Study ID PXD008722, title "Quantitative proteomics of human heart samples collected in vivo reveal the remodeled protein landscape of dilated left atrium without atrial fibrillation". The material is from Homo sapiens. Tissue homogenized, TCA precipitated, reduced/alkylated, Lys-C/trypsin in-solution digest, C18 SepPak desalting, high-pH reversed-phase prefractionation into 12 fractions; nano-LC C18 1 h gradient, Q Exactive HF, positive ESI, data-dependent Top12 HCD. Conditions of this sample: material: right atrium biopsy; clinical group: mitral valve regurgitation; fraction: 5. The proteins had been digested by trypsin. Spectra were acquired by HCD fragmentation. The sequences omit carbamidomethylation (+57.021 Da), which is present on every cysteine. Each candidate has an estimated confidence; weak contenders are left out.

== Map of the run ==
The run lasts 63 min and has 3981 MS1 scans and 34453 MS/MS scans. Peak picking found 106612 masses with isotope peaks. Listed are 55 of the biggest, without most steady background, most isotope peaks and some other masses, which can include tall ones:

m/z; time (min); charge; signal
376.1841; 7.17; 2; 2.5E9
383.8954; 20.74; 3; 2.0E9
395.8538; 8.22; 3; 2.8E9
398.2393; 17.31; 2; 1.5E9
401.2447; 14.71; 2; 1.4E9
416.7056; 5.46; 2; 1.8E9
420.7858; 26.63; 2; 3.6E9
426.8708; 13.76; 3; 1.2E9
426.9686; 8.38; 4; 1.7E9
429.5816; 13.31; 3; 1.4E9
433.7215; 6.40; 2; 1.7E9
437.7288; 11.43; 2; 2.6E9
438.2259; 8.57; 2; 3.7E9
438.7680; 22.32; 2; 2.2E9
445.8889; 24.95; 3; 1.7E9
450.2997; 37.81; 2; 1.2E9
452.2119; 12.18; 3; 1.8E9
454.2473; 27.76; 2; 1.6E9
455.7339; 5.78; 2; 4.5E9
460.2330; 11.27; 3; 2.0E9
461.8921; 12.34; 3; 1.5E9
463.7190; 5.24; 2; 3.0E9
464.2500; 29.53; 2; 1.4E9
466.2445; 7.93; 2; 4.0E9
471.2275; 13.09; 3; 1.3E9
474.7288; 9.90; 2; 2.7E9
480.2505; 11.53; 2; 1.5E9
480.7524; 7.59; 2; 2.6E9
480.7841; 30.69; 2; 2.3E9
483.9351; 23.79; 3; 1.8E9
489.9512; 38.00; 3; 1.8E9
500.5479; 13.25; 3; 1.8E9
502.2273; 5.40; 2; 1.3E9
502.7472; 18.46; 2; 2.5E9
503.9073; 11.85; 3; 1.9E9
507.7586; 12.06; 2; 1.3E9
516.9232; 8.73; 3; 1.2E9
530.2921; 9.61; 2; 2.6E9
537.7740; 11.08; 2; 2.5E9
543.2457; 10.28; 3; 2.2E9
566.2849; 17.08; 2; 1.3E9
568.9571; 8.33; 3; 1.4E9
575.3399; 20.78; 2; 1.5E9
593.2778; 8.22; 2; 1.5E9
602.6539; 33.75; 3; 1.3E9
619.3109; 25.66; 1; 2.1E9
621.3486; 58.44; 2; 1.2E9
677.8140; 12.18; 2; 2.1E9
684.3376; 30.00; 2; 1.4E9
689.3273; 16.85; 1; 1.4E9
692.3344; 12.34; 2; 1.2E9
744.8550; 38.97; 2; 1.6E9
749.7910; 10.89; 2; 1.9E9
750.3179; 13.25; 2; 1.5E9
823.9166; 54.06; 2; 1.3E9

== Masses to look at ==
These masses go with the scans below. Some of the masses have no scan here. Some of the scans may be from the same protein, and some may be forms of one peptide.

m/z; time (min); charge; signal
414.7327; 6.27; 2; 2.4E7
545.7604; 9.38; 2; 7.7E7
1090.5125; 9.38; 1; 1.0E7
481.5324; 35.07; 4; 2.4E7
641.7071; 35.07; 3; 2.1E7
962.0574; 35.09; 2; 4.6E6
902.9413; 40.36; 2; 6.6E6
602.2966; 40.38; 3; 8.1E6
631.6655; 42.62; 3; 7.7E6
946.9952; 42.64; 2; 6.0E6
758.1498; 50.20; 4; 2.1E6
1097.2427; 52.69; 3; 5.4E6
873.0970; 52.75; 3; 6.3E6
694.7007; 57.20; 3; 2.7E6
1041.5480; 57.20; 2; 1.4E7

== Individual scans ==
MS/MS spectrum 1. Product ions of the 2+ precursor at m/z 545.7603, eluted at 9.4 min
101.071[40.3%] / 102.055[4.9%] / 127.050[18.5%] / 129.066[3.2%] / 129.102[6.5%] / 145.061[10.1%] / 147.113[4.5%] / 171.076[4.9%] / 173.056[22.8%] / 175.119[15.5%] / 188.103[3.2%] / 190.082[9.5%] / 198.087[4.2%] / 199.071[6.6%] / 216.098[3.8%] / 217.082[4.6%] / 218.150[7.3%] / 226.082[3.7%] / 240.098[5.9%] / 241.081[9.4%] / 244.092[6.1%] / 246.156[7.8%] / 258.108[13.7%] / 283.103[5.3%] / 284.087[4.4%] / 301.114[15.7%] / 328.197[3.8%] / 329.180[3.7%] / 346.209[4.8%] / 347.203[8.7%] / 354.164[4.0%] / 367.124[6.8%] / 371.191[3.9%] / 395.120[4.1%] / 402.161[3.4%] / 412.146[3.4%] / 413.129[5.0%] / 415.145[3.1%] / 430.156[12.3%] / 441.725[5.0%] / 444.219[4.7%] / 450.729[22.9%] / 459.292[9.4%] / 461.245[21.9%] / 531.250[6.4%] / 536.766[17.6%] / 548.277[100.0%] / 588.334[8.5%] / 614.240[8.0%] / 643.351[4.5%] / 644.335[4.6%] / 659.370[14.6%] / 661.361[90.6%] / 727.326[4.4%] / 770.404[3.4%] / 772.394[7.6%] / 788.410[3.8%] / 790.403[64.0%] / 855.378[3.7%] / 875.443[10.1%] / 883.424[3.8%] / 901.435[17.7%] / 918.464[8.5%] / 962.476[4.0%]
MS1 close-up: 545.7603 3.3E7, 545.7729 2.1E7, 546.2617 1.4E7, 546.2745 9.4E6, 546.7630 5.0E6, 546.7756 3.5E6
Likeliest peptide: GDQELSNTAR (99%)
Assignments: 548.277 -> y5+, 661.361 -> y6+, 790.403 -> y7+, 101.071 -> immonium Q, 450.729 -> y8-H2O++, 173.056 -> b2+, 461.245 -> y4+, 901.435 -> y8-NH3+, 301.114 -> b3+, 175.119 -> y1+, 258.108 -> int(QE), 430.156 -> b4+, 145.061 -> a2+, 347.203 -> y3+, 918.464 -> y8+, 246.156 -> y2+, 772.394 -> y7-H2O+, 531.250 -> y5-NH3+, 244.092 -> int(DQ), 240.098 -> int(QE-H2O), 283.103 -> b3-H2O+, 413.129 -> b4-NH3+, 102.055 -> immonium E, 444.219 -> y4-NH3+, 644.335 -> y6-NH3+, 643.351 -> y6-H2O+, 284.087 -> b3-NH3+, 198.087 -> int(NT-H2O), 371.191 -> int(QEL), 216.098 -> int(NT), 412.146 -> b4-H2O+, 402.161 -> a4+, 188.103 -> int(NT-CO)

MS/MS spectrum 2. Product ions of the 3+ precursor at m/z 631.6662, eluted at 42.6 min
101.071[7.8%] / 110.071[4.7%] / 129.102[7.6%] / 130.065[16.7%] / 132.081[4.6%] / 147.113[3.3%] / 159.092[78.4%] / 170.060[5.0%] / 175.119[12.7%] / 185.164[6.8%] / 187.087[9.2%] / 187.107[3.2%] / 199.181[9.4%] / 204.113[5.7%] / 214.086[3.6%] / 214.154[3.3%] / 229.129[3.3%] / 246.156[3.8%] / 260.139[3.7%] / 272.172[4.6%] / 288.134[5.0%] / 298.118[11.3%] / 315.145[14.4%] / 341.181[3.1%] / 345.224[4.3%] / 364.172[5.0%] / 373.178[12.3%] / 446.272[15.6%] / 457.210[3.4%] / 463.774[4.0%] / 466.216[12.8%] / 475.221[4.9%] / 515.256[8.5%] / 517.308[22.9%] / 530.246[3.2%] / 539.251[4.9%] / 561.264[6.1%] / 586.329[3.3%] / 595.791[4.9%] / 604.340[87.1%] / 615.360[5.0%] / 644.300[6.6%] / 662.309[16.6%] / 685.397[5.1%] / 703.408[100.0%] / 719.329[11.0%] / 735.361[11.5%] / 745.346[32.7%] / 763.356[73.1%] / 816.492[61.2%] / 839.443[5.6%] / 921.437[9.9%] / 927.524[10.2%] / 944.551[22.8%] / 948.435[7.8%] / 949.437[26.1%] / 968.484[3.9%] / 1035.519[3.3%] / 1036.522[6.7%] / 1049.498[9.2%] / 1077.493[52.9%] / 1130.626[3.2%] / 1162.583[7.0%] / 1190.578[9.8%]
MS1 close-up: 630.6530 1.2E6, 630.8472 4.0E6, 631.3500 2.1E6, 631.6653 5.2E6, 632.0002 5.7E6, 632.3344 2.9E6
Likeliest peptide: RDTSTTTWQIVSATVAR (99%)
Assignments: 703.408 -> y7+, 604.340 -> y6+, 159.092 -> immonium W, 763.356 -> b7+, 816.492 -> y8+, 1077.493 -> b9+, 745.346 -> b7-H2O+, 949.437 -> b8+, 517.308 -> y5+, 944.551 -> y9+, 662.309 -> b6+, 446.272 -> y4+, 315.145 -> int(WQ), 466.216 -> b8-H2O++, 175.119 -> y1+, 735.361 -> a7+, 927.524 -> y9-NH3+, 921.437 -> a8+, 1190.578 -> b10+, 1049.498 -> a9+, 101.071 -> immonium Q, 1162.583 -> a10+, 644.300 -> b6-H2O+, 561.264 -> b5+, 685.397 -> y7-H2O+, 288.134 -> int(TW), 539.251 -> b9++, 595.791 -> b10++, 475.221 -> b8++, 345.224 -> y3+, 463.774 -> y9-H2O++, 246.156 -> y2+, 260.139 -> int(TW-CO), 586.329 -> y6-H2O+, 229.129 -> y2-NH3+, 530.246 -> b9-H2O++, 187.107 -> int(VS), 1130.626 -> y10+

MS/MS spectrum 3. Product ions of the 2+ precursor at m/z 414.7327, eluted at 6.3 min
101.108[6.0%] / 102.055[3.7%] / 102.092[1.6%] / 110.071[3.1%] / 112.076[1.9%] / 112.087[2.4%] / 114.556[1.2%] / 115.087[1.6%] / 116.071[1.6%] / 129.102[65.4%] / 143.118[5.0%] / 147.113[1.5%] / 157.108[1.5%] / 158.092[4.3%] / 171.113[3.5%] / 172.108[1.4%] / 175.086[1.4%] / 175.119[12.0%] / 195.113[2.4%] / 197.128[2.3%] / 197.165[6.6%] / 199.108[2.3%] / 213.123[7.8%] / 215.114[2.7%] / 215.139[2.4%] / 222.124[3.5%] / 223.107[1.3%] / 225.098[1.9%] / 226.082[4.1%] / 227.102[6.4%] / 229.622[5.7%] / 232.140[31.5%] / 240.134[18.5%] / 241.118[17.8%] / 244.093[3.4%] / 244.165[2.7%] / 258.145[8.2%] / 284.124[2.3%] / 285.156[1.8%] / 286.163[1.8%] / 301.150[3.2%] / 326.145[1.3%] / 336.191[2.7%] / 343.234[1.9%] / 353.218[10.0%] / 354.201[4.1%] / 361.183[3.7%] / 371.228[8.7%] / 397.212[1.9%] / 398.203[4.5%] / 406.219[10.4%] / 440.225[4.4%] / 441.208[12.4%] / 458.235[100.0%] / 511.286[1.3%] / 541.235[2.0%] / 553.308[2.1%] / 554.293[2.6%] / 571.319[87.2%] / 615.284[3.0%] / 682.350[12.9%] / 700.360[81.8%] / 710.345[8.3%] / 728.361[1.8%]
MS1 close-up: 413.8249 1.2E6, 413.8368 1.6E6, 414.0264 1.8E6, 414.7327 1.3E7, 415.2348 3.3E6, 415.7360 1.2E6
Likeliest peptide: KELPEGR (99%)
Assignments: 458.235 -> y4+, 571.319 -> y5+, 700.360 -> y6+, 232.140 -> y2+, 240.134 -> b2-H2O+, 241.118 -> b2-NH3+, 682.350 -> y6-H2O+, 441.208 -> y4-NH3+, 175.119 -> y1+, 406.219 -> p-NH3++, 353.218 -> b3-H2O+, 371.228 -> b3+, 258.145 -> b2+, 227.102 -> int(PE), 101.108 -> a1+, 229.622 -> y4++, 440.225 -> y4-H2O+, 158.092 -> y1-NH3+, 354.201 -> b3-NH3+, 102.055 -> immonium E, 361.183 -> y3+, 215.114 -> y2-NH3+, 554.293 -> y5-NH3+, 112.087 -> immonium R-NH3, 284.124 -> int(PEG), 199.108 -> int(PE-CO), 553.308 -> y5-H2O+, 343.234 -> a3+, 286.163 -> y5++, 157.108 -> y1-H2O+

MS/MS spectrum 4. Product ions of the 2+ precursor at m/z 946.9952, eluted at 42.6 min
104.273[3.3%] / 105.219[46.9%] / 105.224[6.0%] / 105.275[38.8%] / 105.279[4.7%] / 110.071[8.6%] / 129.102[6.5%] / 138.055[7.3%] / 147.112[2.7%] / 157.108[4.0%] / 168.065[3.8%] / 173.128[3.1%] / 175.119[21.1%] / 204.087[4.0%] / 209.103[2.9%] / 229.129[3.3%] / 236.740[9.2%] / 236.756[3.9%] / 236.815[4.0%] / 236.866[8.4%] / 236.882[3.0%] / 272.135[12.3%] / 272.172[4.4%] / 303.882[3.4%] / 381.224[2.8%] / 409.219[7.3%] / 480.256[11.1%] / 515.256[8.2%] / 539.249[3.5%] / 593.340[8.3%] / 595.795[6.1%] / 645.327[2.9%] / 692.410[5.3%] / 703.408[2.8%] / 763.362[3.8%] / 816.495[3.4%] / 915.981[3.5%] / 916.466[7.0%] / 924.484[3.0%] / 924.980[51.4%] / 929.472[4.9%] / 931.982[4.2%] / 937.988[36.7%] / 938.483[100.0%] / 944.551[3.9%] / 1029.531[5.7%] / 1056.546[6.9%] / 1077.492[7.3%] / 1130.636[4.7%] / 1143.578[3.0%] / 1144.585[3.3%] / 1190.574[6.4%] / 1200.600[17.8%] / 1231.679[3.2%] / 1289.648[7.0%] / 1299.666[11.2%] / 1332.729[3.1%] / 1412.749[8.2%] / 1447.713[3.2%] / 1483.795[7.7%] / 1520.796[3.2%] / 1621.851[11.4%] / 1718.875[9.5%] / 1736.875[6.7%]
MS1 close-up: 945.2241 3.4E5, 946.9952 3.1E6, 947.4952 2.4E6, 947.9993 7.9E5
Same neutral mass as scan 2, at another charge and at about the same time. Recurring here: scan 2's b9++, b10+, b10++, y1+, y7+, y8+, y9+ and y10+.
Likeliest peptide: RDTSTTTWQIVSATVAR (99%)
Assignments: 938.483 -> p-NH3++, 937.988 -> p-H2O++, 175.119 -> y1+, 272.135 -> b2+, 1621.851 -> y15+, 1718.875 -> b16+, 1077.492 -> b9+, 1289.648 -> b11+, 1736.875 -> y16+, 1190.574 -> b10+, 595.795 -> b10++, 1130.636 -> y10+, 157.108 -> y1-H2O+, 944.551 -> y9+, 763.362 -> b7+, 539.249 -> b9++, 816.495 -> y8+, 229.129 -> y2-NH3+, 1520.796 -> y14+, 1447.713 -> b13+, 1231.679 -> y11+, 1332.729 -> y12+, 645.327 -> b11++, 703.408 -> y7+

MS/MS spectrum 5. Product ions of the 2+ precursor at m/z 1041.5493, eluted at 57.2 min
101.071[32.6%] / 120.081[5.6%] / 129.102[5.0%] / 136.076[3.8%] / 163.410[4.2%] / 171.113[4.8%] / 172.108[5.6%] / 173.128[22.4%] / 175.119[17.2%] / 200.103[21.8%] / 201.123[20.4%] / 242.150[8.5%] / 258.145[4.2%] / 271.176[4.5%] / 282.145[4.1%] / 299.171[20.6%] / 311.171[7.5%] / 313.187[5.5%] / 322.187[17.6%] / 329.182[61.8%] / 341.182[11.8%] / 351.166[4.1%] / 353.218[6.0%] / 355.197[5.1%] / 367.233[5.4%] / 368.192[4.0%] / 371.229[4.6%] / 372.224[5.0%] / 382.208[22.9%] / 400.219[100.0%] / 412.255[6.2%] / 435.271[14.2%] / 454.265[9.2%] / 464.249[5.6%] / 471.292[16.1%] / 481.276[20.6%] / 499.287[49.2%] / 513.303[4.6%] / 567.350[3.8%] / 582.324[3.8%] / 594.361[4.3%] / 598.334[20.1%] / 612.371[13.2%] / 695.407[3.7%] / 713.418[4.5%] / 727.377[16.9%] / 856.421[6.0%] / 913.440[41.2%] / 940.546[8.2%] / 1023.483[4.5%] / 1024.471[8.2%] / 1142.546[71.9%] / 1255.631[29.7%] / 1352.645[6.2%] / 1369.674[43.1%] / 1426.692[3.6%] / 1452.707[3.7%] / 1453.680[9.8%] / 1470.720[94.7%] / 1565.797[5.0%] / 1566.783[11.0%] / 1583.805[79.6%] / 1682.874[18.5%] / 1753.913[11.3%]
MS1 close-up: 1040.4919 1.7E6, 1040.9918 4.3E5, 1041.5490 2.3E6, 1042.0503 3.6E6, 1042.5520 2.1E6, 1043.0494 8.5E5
Likeliest peptide: SLQAVITNLTQGEEYLFR (99%)
Assignments: 400.219 -> b4+, 1470.720 -> y12+, 1583.805 -> y13+, 1142.546 -> y9+, 329.182 -> b3+, 499.287 -> b5+, 1369.674 -> y11+, 913.440 -> y7+, 101.071 -> immonium Q, 1255.631 -> y10+, 382.208 -> b4-H2O+, 173.128 -> a2+, 200.103 -> int(QA), 481.276 -> b5-H2O+, 299.171 -> int(QAV), 201.123 -> b2+, 598.334 -> y4+, 1682.874 -> y14+, 322.187 -> y2+, 175.119 -> y1+, 727.377 -> y5+, 471.292 -> a5+, 435.271 -> y3+, 612.371 -> b6+, 1753.913 -> y15+, 1566.783 -> y13-NH3+, 242.150 -> int(LQ), 940.546 -> b9+, 1024.471 -> y8-NH3+, 311.171 -> b3-H2O+, 1352.645 -> y11-NH3+, 412.255 -> int(LQAV), 856.421 -> y6+, 172.108 -> int(QA-CO), 120.081 -> immonium F, 313.187 -> int(LQA), 372.224 -> a4+, 1565.797 -> y13-H2O+, 171.113 -> int(AV), 1023.483 -> y8-H2O+, 713.418 -> b7+, 594.361 -> b6-H2O+, 136.076 -> immonium Y, 1452.707 -> y12-H2O+, 695.407 -> b7-H2O+

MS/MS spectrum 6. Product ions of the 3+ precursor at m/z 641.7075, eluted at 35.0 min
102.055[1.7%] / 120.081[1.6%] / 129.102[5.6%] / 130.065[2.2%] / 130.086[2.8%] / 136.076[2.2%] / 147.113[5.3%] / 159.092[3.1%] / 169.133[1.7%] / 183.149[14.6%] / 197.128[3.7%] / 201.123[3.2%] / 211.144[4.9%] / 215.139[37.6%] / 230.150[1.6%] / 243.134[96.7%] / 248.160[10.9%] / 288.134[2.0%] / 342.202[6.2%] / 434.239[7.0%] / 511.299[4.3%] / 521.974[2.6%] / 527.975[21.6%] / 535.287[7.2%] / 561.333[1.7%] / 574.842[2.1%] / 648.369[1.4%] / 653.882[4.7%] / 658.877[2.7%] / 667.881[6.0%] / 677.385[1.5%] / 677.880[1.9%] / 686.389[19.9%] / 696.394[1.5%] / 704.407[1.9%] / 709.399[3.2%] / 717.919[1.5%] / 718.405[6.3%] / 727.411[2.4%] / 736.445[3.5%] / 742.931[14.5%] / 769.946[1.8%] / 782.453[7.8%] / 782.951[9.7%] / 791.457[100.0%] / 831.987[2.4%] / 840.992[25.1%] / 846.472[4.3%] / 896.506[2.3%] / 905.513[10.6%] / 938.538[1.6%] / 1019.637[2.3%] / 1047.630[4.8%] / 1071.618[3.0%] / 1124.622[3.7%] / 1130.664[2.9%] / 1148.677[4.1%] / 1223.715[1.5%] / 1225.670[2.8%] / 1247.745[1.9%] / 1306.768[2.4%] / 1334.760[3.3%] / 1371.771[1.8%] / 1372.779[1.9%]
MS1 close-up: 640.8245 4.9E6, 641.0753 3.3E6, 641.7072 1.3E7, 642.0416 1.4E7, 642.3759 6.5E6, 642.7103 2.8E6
Likeliest peptide: IEVPISGRPKPTITWTK (99%)
Assignments: 791.457 -> y14++, 243.134 -> b2+, 215.139 -> a2+, 840.992 -> y15++, 527.975 -> y14+++, 686.389 -> y12++, 183.149 -> int(PI-CO), 742.931 -> y13++, 248.160 -> y2+, 905.513 -> y16++, 782.951 -> y14-NH3++, 782.453 -> y14-H2O++, 535.287 -> y4+, 434.239 -> y3+, 342.202 -> b3+, 129.102 -> y1-H2O+, 147.113 -> y1+, 211.144 -> int(PI), 846.472 -> y7+, 511.299 -> int(PISGR), 197.128 -> int(VP), 201.123 -> int(IS), 159.092 -> immonium W, 1071.618 -> y9+, 130.086 -> y1-NH3+, 831.987 -> y15-H2O++, 896.506 -> y16-H2O++, 288.134 -> int(TW), 1372.779 -> y12+ isotope, 677.880 -> y12-NH3++, 1371.771 -> y12+, 102.055 -> immonium E, 169.133 -> int(VP-CO), 230.150 -> y2-H2O+, 677.385 -> y12-H2O++, 696.394 -> b7+, 648.369 -> y5+

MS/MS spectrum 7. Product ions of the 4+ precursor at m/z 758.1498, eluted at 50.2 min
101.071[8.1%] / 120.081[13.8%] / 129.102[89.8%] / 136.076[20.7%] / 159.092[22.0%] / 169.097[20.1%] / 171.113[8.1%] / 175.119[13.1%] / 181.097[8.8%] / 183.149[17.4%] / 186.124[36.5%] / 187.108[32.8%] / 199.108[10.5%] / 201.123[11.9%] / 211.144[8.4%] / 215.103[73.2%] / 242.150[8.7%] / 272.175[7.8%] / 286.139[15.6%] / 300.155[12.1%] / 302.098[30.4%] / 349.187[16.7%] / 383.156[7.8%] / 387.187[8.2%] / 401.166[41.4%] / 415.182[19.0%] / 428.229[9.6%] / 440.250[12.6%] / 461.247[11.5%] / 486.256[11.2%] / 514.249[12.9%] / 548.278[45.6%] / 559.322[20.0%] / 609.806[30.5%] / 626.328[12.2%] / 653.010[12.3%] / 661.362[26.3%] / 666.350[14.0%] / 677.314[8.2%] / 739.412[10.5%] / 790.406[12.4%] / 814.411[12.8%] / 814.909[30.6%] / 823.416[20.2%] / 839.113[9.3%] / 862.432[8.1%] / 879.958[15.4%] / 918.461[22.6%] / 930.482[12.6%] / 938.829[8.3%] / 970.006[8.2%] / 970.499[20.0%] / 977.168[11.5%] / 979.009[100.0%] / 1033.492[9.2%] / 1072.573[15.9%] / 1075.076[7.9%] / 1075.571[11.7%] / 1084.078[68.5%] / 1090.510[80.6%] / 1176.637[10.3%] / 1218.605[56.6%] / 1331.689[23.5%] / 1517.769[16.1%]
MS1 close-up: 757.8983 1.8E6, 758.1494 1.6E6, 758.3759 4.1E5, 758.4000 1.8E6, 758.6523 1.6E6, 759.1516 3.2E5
Likeliest peptide: VDADIYGKPIPTIQWIKGDQELSNTAR selected as M+1 (99%)
Assignments: 979.009 -> y17++, 1090.510 -> y10+, 215.103 -> b2+, 1084.078 -> y19++, 1218.605 -> y11+, 548.278 -> y5+, 401.166 -> b4+, 186.124 -> int(GK), 187.108 -> a2+, 814.909 -> y14-NH3++, 609.806 -> y11++, 302.098 -> int(DAD), 661.362 -> y6+, 1331.689 -> y12+, 918.461 -> y8+, 159.092 -> immonium W, 136.076 -> immonium Y, 823.416 -> y14++, 970.499 -> y17-NH3++, 415.182 -> int(DADI), 183.149 -> int(PI-CO), 349.187 -> int(YGK), 1517.769 -> y13+, 1072.573 -> b10+, 286.139 -> b3+, 879.958 -> y15++, 666.350 -> y12++, 175.119 -> y1+, 514.249 -> b5+, 814.411 -> y14-H2O++, 930.482 -> y16++, 440.250 -> int(PTIQ), 790.406 -> y7+, 653.010 -> y17+++, 626.328 -> int(PTIQW), 300.155 -> int(ADI), 201.123 -> int(LS), 1075.571 -> y19-NH3++, 977.168 -> y26+++, 461.247 -> y4+, 486.256 -> a5+, 199.108 -> int(PT), 739.412 -> int(PTIQWI), 1176.637 -> y21++, 428.229 -> int(IQW), 839.113 -> y22+++, 1033.492 -> y9+, 181.097 -> int(PT-H2O), 242.150 -> int(IQ), 211.144 -> int(PI), 938.829 -> y25+++, 970.006 -> y17-H2O++, 677.314 -> b6+, 101.071 -> immonium Q, 171.113 -> int(PT-CO), 862.432 -> b8+, 1075.076 -> y19-H2O++, 383.156 -> b4-H2O+

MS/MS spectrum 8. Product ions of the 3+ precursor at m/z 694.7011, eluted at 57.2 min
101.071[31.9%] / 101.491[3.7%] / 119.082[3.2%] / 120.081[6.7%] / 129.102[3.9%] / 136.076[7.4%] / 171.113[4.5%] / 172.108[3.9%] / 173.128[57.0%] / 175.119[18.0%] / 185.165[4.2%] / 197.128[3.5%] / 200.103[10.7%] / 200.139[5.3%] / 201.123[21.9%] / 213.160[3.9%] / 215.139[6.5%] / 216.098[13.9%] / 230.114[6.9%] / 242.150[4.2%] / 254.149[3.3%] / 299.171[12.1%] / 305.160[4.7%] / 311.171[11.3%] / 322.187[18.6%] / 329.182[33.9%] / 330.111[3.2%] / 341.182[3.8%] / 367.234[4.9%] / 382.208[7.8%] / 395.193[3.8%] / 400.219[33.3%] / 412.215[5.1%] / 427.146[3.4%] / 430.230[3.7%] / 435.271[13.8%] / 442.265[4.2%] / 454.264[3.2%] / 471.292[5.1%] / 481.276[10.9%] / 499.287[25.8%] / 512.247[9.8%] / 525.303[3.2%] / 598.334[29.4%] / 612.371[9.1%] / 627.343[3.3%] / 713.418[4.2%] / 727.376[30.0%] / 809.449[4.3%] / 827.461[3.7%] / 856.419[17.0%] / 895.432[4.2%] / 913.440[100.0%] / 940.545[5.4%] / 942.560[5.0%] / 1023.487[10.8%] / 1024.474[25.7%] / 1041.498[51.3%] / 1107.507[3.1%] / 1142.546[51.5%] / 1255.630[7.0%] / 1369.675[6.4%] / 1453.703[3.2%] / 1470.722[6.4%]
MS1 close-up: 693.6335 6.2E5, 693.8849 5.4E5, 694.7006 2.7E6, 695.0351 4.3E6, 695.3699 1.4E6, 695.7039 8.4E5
Same neutral mass as scan 5, at another charge and at about the same time. The peaks in common include that scan's y4+, y5+, y6+, y7+, y9+, y10+, y11+ and y12+.
Likeliest peptide: SLQAVITNLTQGEEYLFR (99%)
Assignments: 913.440 -> y7+, 173.128 -> a2+, 1142.546 -> y9+, 1041.498 -> y8+, 329.182 -> b3+, 400.219 -> b4+, 101.071 -> immonium Q, 727.376 -> y5+, 598.334 -> y4+, 499.287 -> b5+, 1024.474 -> y8-NH3+, 201.123 -> b2+, 322.187 -> y2+, 175.119 -> y1+, 856.419 -> y6+, 216.098 -> int(TN), 435.271 -> y3+, 299.171 -> int(QAV), 311.171 -> b3-H2O+, 481.276 -> b5-H2O+, 1023.487 -> y8-H2O+, 200.103 -> int(QA), 512.247 -> y8-H2O++, 612.371 -> b6+, 382.208 -> b4-H2O+, 136.076 -> immonium Y, 1255.630 -> y10+, 230.114 -> int(TQ), 120.081 -> immonium F, 215.139 -> int(IT), 1369.675 -> y11+, 1470.722 -> y12+, 940.545 -> b9+, 471.292 -> a5+, 305.160 -> y2-NH3+, 171.113 -> int(AV), 809.449 -> b8-H2O+, 442.265 -> int(ITNL), 713.418 -> b7+, 895.432 -> y7-H2O+, 185.165 -> int(VI-CO), 242.150 -> int(LQ), 213.160 -> int(VI), 172.108 -> int(QA-CO), 827.461 -> b8+, 430.230 -> int(TNLT), 197.128 -> int(IT-H2O), 1453.703 -> y12-NH3+

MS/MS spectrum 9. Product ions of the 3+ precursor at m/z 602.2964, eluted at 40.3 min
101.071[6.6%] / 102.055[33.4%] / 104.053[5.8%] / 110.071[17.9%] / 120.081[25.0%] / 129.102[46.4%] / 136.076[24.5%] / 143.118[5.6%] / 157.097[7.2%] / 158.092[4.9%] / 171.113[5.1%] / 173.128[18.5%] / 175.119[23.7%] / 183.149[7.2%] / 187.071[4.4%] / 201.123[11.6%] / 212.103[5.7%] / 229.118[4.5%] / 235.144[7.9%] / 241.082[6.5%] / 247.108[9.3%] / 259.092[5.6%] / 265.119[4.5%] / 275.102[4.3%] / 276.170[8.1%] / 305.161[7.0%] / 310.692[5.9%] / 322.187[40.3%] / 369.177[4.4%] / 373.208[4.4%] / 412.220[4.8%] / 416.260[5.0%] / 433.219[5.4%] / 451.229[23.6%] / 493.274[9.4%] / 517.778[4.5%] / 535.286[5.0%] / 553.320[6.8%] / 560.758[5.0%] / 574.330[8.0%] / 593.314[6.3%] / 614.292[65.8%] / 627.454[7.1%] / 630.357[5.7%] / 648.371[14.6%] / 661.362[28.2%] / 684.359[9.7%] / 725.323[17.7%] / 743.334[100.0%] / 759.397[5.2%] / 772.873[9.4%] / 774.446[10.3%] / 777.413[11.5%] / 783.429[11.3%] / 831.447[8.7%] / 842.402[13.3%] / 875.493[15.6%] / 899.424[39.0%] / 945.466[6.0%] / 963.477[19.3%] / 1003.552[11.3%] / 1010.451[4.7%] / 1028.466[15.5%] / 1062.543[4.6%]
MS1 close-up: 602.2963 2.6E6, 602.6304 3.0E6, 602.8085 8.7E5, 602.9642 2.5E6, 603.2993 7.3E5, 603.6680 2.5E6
Likeliest peptide: FKTTGLEEGVEYEFR (98%)
Assignments: 743.334 -> y5+, 614.292 -> y4+, 129.102 -> int(GV-CO), 322.187 -> y2+, 899.424 -> y7+, 102.055 -> immonium E, 120.081 -> immonium F, 136.076 -> immonium Y, 175.119 -> y1+, 451.229 -> y3+, 963.477 -> b9+, 725.323 -> y5-H2O+, 1028.466 -> y8+, 648.371 -> b6+, 842.402 -> y6+, 201.123 -> int(VE-CO), 777.413 -> b7+, 276.170 -> b2+, 157.097 -> int(GV), 305.161 -> y2-NH3+, 241.082 -> int(EE-H2O), 945.466 -> b9-H2O+, 630.357 -> b6-H2O+, 259.092 -> int(EE), 143.118 -> int(GL-CO), 433.219 -> y3-H2O+, 759.397 -> b7-H2O+, 171.113 -> int(GL), 535.286 -> b5+, 158.092 -> y1-NH3+, 1010.451 -> y8-H2O+, 1062.543 -> b10+, 229.118 -> int(VE), 187.071 -> int(EG), 373.208 -> int(TTGL)

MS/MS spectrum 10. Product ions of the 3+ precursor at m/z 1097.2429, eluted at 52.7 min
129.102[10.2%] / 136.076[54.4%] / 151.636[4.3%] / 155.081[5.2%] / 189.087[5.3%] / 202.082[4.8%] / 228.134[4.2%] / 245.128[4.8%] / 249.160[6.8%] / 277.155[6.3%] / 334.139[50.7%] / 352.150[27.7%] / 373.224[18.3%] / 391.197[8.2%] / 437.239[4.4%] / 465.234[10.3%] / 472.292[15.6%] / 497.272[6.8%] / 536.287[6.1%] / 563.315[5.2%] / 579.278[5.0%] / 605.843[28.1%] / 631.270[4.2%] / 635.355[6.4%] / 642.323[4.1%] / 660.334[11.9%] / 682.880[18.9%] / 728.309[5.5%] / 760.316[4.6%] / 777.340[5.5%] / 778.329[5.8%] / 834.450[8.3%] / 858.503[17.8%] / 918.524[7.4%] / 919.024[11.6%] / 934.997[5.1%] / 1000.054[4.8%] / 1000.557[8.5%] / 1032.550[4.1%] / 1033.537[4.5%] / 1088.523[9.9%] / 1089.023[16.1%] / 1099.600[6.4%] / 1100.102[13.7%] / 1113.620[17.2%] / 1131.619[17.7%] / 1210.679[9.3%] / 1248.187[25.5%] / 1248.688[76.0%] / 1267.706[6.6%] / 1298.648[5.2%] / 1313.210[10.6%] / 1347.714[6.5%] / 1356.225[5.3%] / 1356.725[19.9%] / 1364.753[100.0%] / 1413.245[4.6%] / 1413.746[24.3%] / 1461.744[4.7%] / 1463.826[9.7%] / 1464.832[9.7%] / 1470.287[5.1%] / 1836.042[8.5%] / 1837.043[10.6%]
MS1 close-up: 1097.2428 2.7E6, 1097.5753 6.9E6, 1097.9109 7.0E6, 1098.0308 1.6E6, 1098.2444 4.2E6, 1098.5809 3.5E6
Likeliest peptide: STYLNSEPTVAQYPFKVPGPPGTPVVTLSSR (99%)
Assignments: 1364.753 -> y14+, 136.076 -> immonium Y, 334.139 -> b3-H2O+, 605.843 -> y12++, 352.150 -> b3+, 1248.187 -> y24++, 682.880 -> y14++, 373.224 -> int(PFK), 858.503 -> y8+, 1113.620 -> y11+, 472.292 -> int(PFKV), 1100.102 -> y21++ isotope, 660.334 -> int(PTVAQY), 919.024 -> y18++ isotope, 1837.043 -> y18+ isotope, 465.234 -> b4+, 1464.832 -> y15+ isotope, 1463.826 -> y15+, 1210.679 -> y12+, 1000.557 -> y19++ isotope, 1836.042 -> y18+, 391.197 -> int(YLN), 918.524 -> y18++, 249.160 -> int(YL-CO), 497.272 -> int(PTVAQ), 1267.706 -> y13+, 1347.714 -> y14-NH3+, 1099.600 -> y21++, 277.155 -> int(YL), 536.287 -> int(YPFK), 778.329 -> b7-NH3+, 777.340 -> b7-H2O+, 1356.225 -> y26++, 189.087 -> b2+, 155.081 -> int(PG), 563.315 -> y5+, 579.278 -> b5+, 1000.054 -> y19++, 202.082 -> int(NS), 245.128 -> int(PF), 1413.245 -> y27++, 437.239 -> a4+, 228.134 -> int(LN)

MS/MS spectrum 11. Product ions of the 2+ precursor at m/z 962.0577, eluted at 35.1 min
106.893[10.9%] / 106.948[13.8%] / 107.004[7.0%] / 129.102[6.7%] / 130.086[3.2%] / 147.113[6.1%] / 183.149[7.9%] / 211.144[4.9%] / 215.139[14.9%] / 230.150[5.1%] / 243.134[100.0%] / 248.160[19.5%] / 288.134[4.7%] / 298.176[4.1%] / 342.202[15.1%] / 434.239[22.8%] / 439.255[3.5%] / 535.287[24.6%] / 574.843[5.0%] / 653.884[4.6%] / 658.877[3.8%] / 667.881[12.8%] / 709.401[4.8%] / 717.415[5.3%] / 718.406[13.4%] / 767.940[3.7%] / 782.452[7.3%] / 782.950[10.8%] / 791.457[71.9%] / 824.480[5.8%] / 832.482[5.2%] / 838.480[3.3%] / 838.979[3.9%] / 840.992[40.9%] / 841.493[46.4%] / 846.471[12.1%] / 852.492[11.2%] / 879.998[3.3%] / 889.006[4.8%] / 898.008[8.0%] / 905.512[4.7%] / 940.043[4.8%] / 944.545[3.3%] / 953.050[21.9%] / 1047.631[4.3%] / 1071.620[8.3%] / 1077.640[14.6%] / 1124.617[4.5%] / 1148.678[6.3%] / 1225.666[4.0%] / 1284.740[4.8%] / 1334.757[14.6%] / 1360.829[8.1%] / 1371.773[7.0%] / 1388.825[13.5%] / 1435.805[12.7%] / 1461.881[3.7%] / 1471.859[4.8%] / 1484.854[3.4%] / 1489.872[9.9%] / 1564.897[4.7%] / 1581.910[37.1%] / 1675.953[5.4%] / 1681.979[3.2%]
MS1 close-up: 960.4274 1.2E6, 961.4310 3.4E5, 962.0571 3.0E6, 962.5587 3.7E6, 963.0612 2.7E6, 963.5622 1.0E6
The same neutral mass as scan 6, in a different charge state and at about the same time. Shared peaks include scan 6's y3+, y4+, y7+, y9+, y12+, y14++, y15++ and y16++.
Likeliest peptide: IEVPISGRPKPTITWTK (99%)
Assignments: 243.134 -> b2+, 791.457 -> y14++, 841.493 -> y15++ isotope, 840.992 -> y15++, 1581.910 -> y14+, 535.287 -> y4+, 434.239 -> y3+, 953.050 -> p-H2O++, 248.160 -> y2+, 342.202 -> b3+, 215.139 -> a2+, 1077.640 -> b10+, 1388.825 -> b13+, 846.471 -> y7+, 852.492 -> b8+, 782.950 -> y14-NH3++, 1489.872 -> b14+, 1071.620 -> y9+, 1360.829 -> a13+, 183.149 -> int(PI-CO), 782.452 -> y14-H2O++, 1371.773 -> y12+, 129.102 -> y1-H2O+, 147.113 -> y1+, 1675.953 -> b15+, 832.482 -> y15-NH3++, 230.150 -> y2-H2O+, 211.144 -> int(PI), 1284.740 -> y11+, 1471.859 -> b14-H2O+, 889.006 -> b16++, 905.512 -> y16++, 288.134 -> int(TW), 298.176 -> int(PIS), 838.979 -> b15++ isotope, 1461.881 -> a14+, 439.255 -> b4+, 1484.854 -> y13+, 838.480 -> b15++, 879.998 -> b16-H2O++, 130.086 -> y1-NH3+

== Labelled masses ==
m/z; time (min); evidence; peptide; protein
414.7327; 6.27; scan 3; KELPEGR; TTN
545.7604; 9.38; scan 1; GDQELSNTAR; TTN
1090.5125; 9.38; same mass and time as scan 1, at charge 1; GDQELSNTAR; TTN
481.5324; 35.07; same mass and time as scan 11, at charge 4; IEVPISGRPKPTITWTK; TTN
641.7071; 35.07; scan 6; IEVPISGRPKPTITWTK; TTN
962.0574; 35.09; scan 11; IEVPISGRPKPTITWTK; TTN
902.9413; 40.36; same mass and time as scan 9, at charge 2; FKTTGLEEGVEYEFR; TTN
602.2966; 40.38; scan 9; FKTTGLEEGVEYEFR; TTN
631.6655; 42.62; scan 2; RDTSTTTWQIVSATVAR; TTN
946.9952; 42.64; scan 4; RDTSTTTWQIVSATVAR; TTN
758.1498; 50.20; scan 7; VDADIYGKPIPTIQWIKGDQELSNTAR selected as M+1; TTN
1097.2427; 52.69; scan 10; STYLNSEPTVAQYPFKVPGPPGTPVVTLSSR; TTN
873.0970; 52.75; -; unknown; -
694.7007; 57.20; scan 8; SLQAVITNLTQGEEYLFR; TTN
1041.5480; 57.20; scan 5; SLQAVITNLTQGEEYLFR; TTN

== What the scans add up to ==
- Scans 1, 2, 3, 4, 5, 6, 7, 8, 9, 10 and 11: 8 peptides of Titin (TTN, Q8WZ42). These scans cover residues 23208-23224, 23251-23281, 23327-23341, 23405-23411, 23490-23516, 24112-24129 and 24176-24192 of its 34350 residues.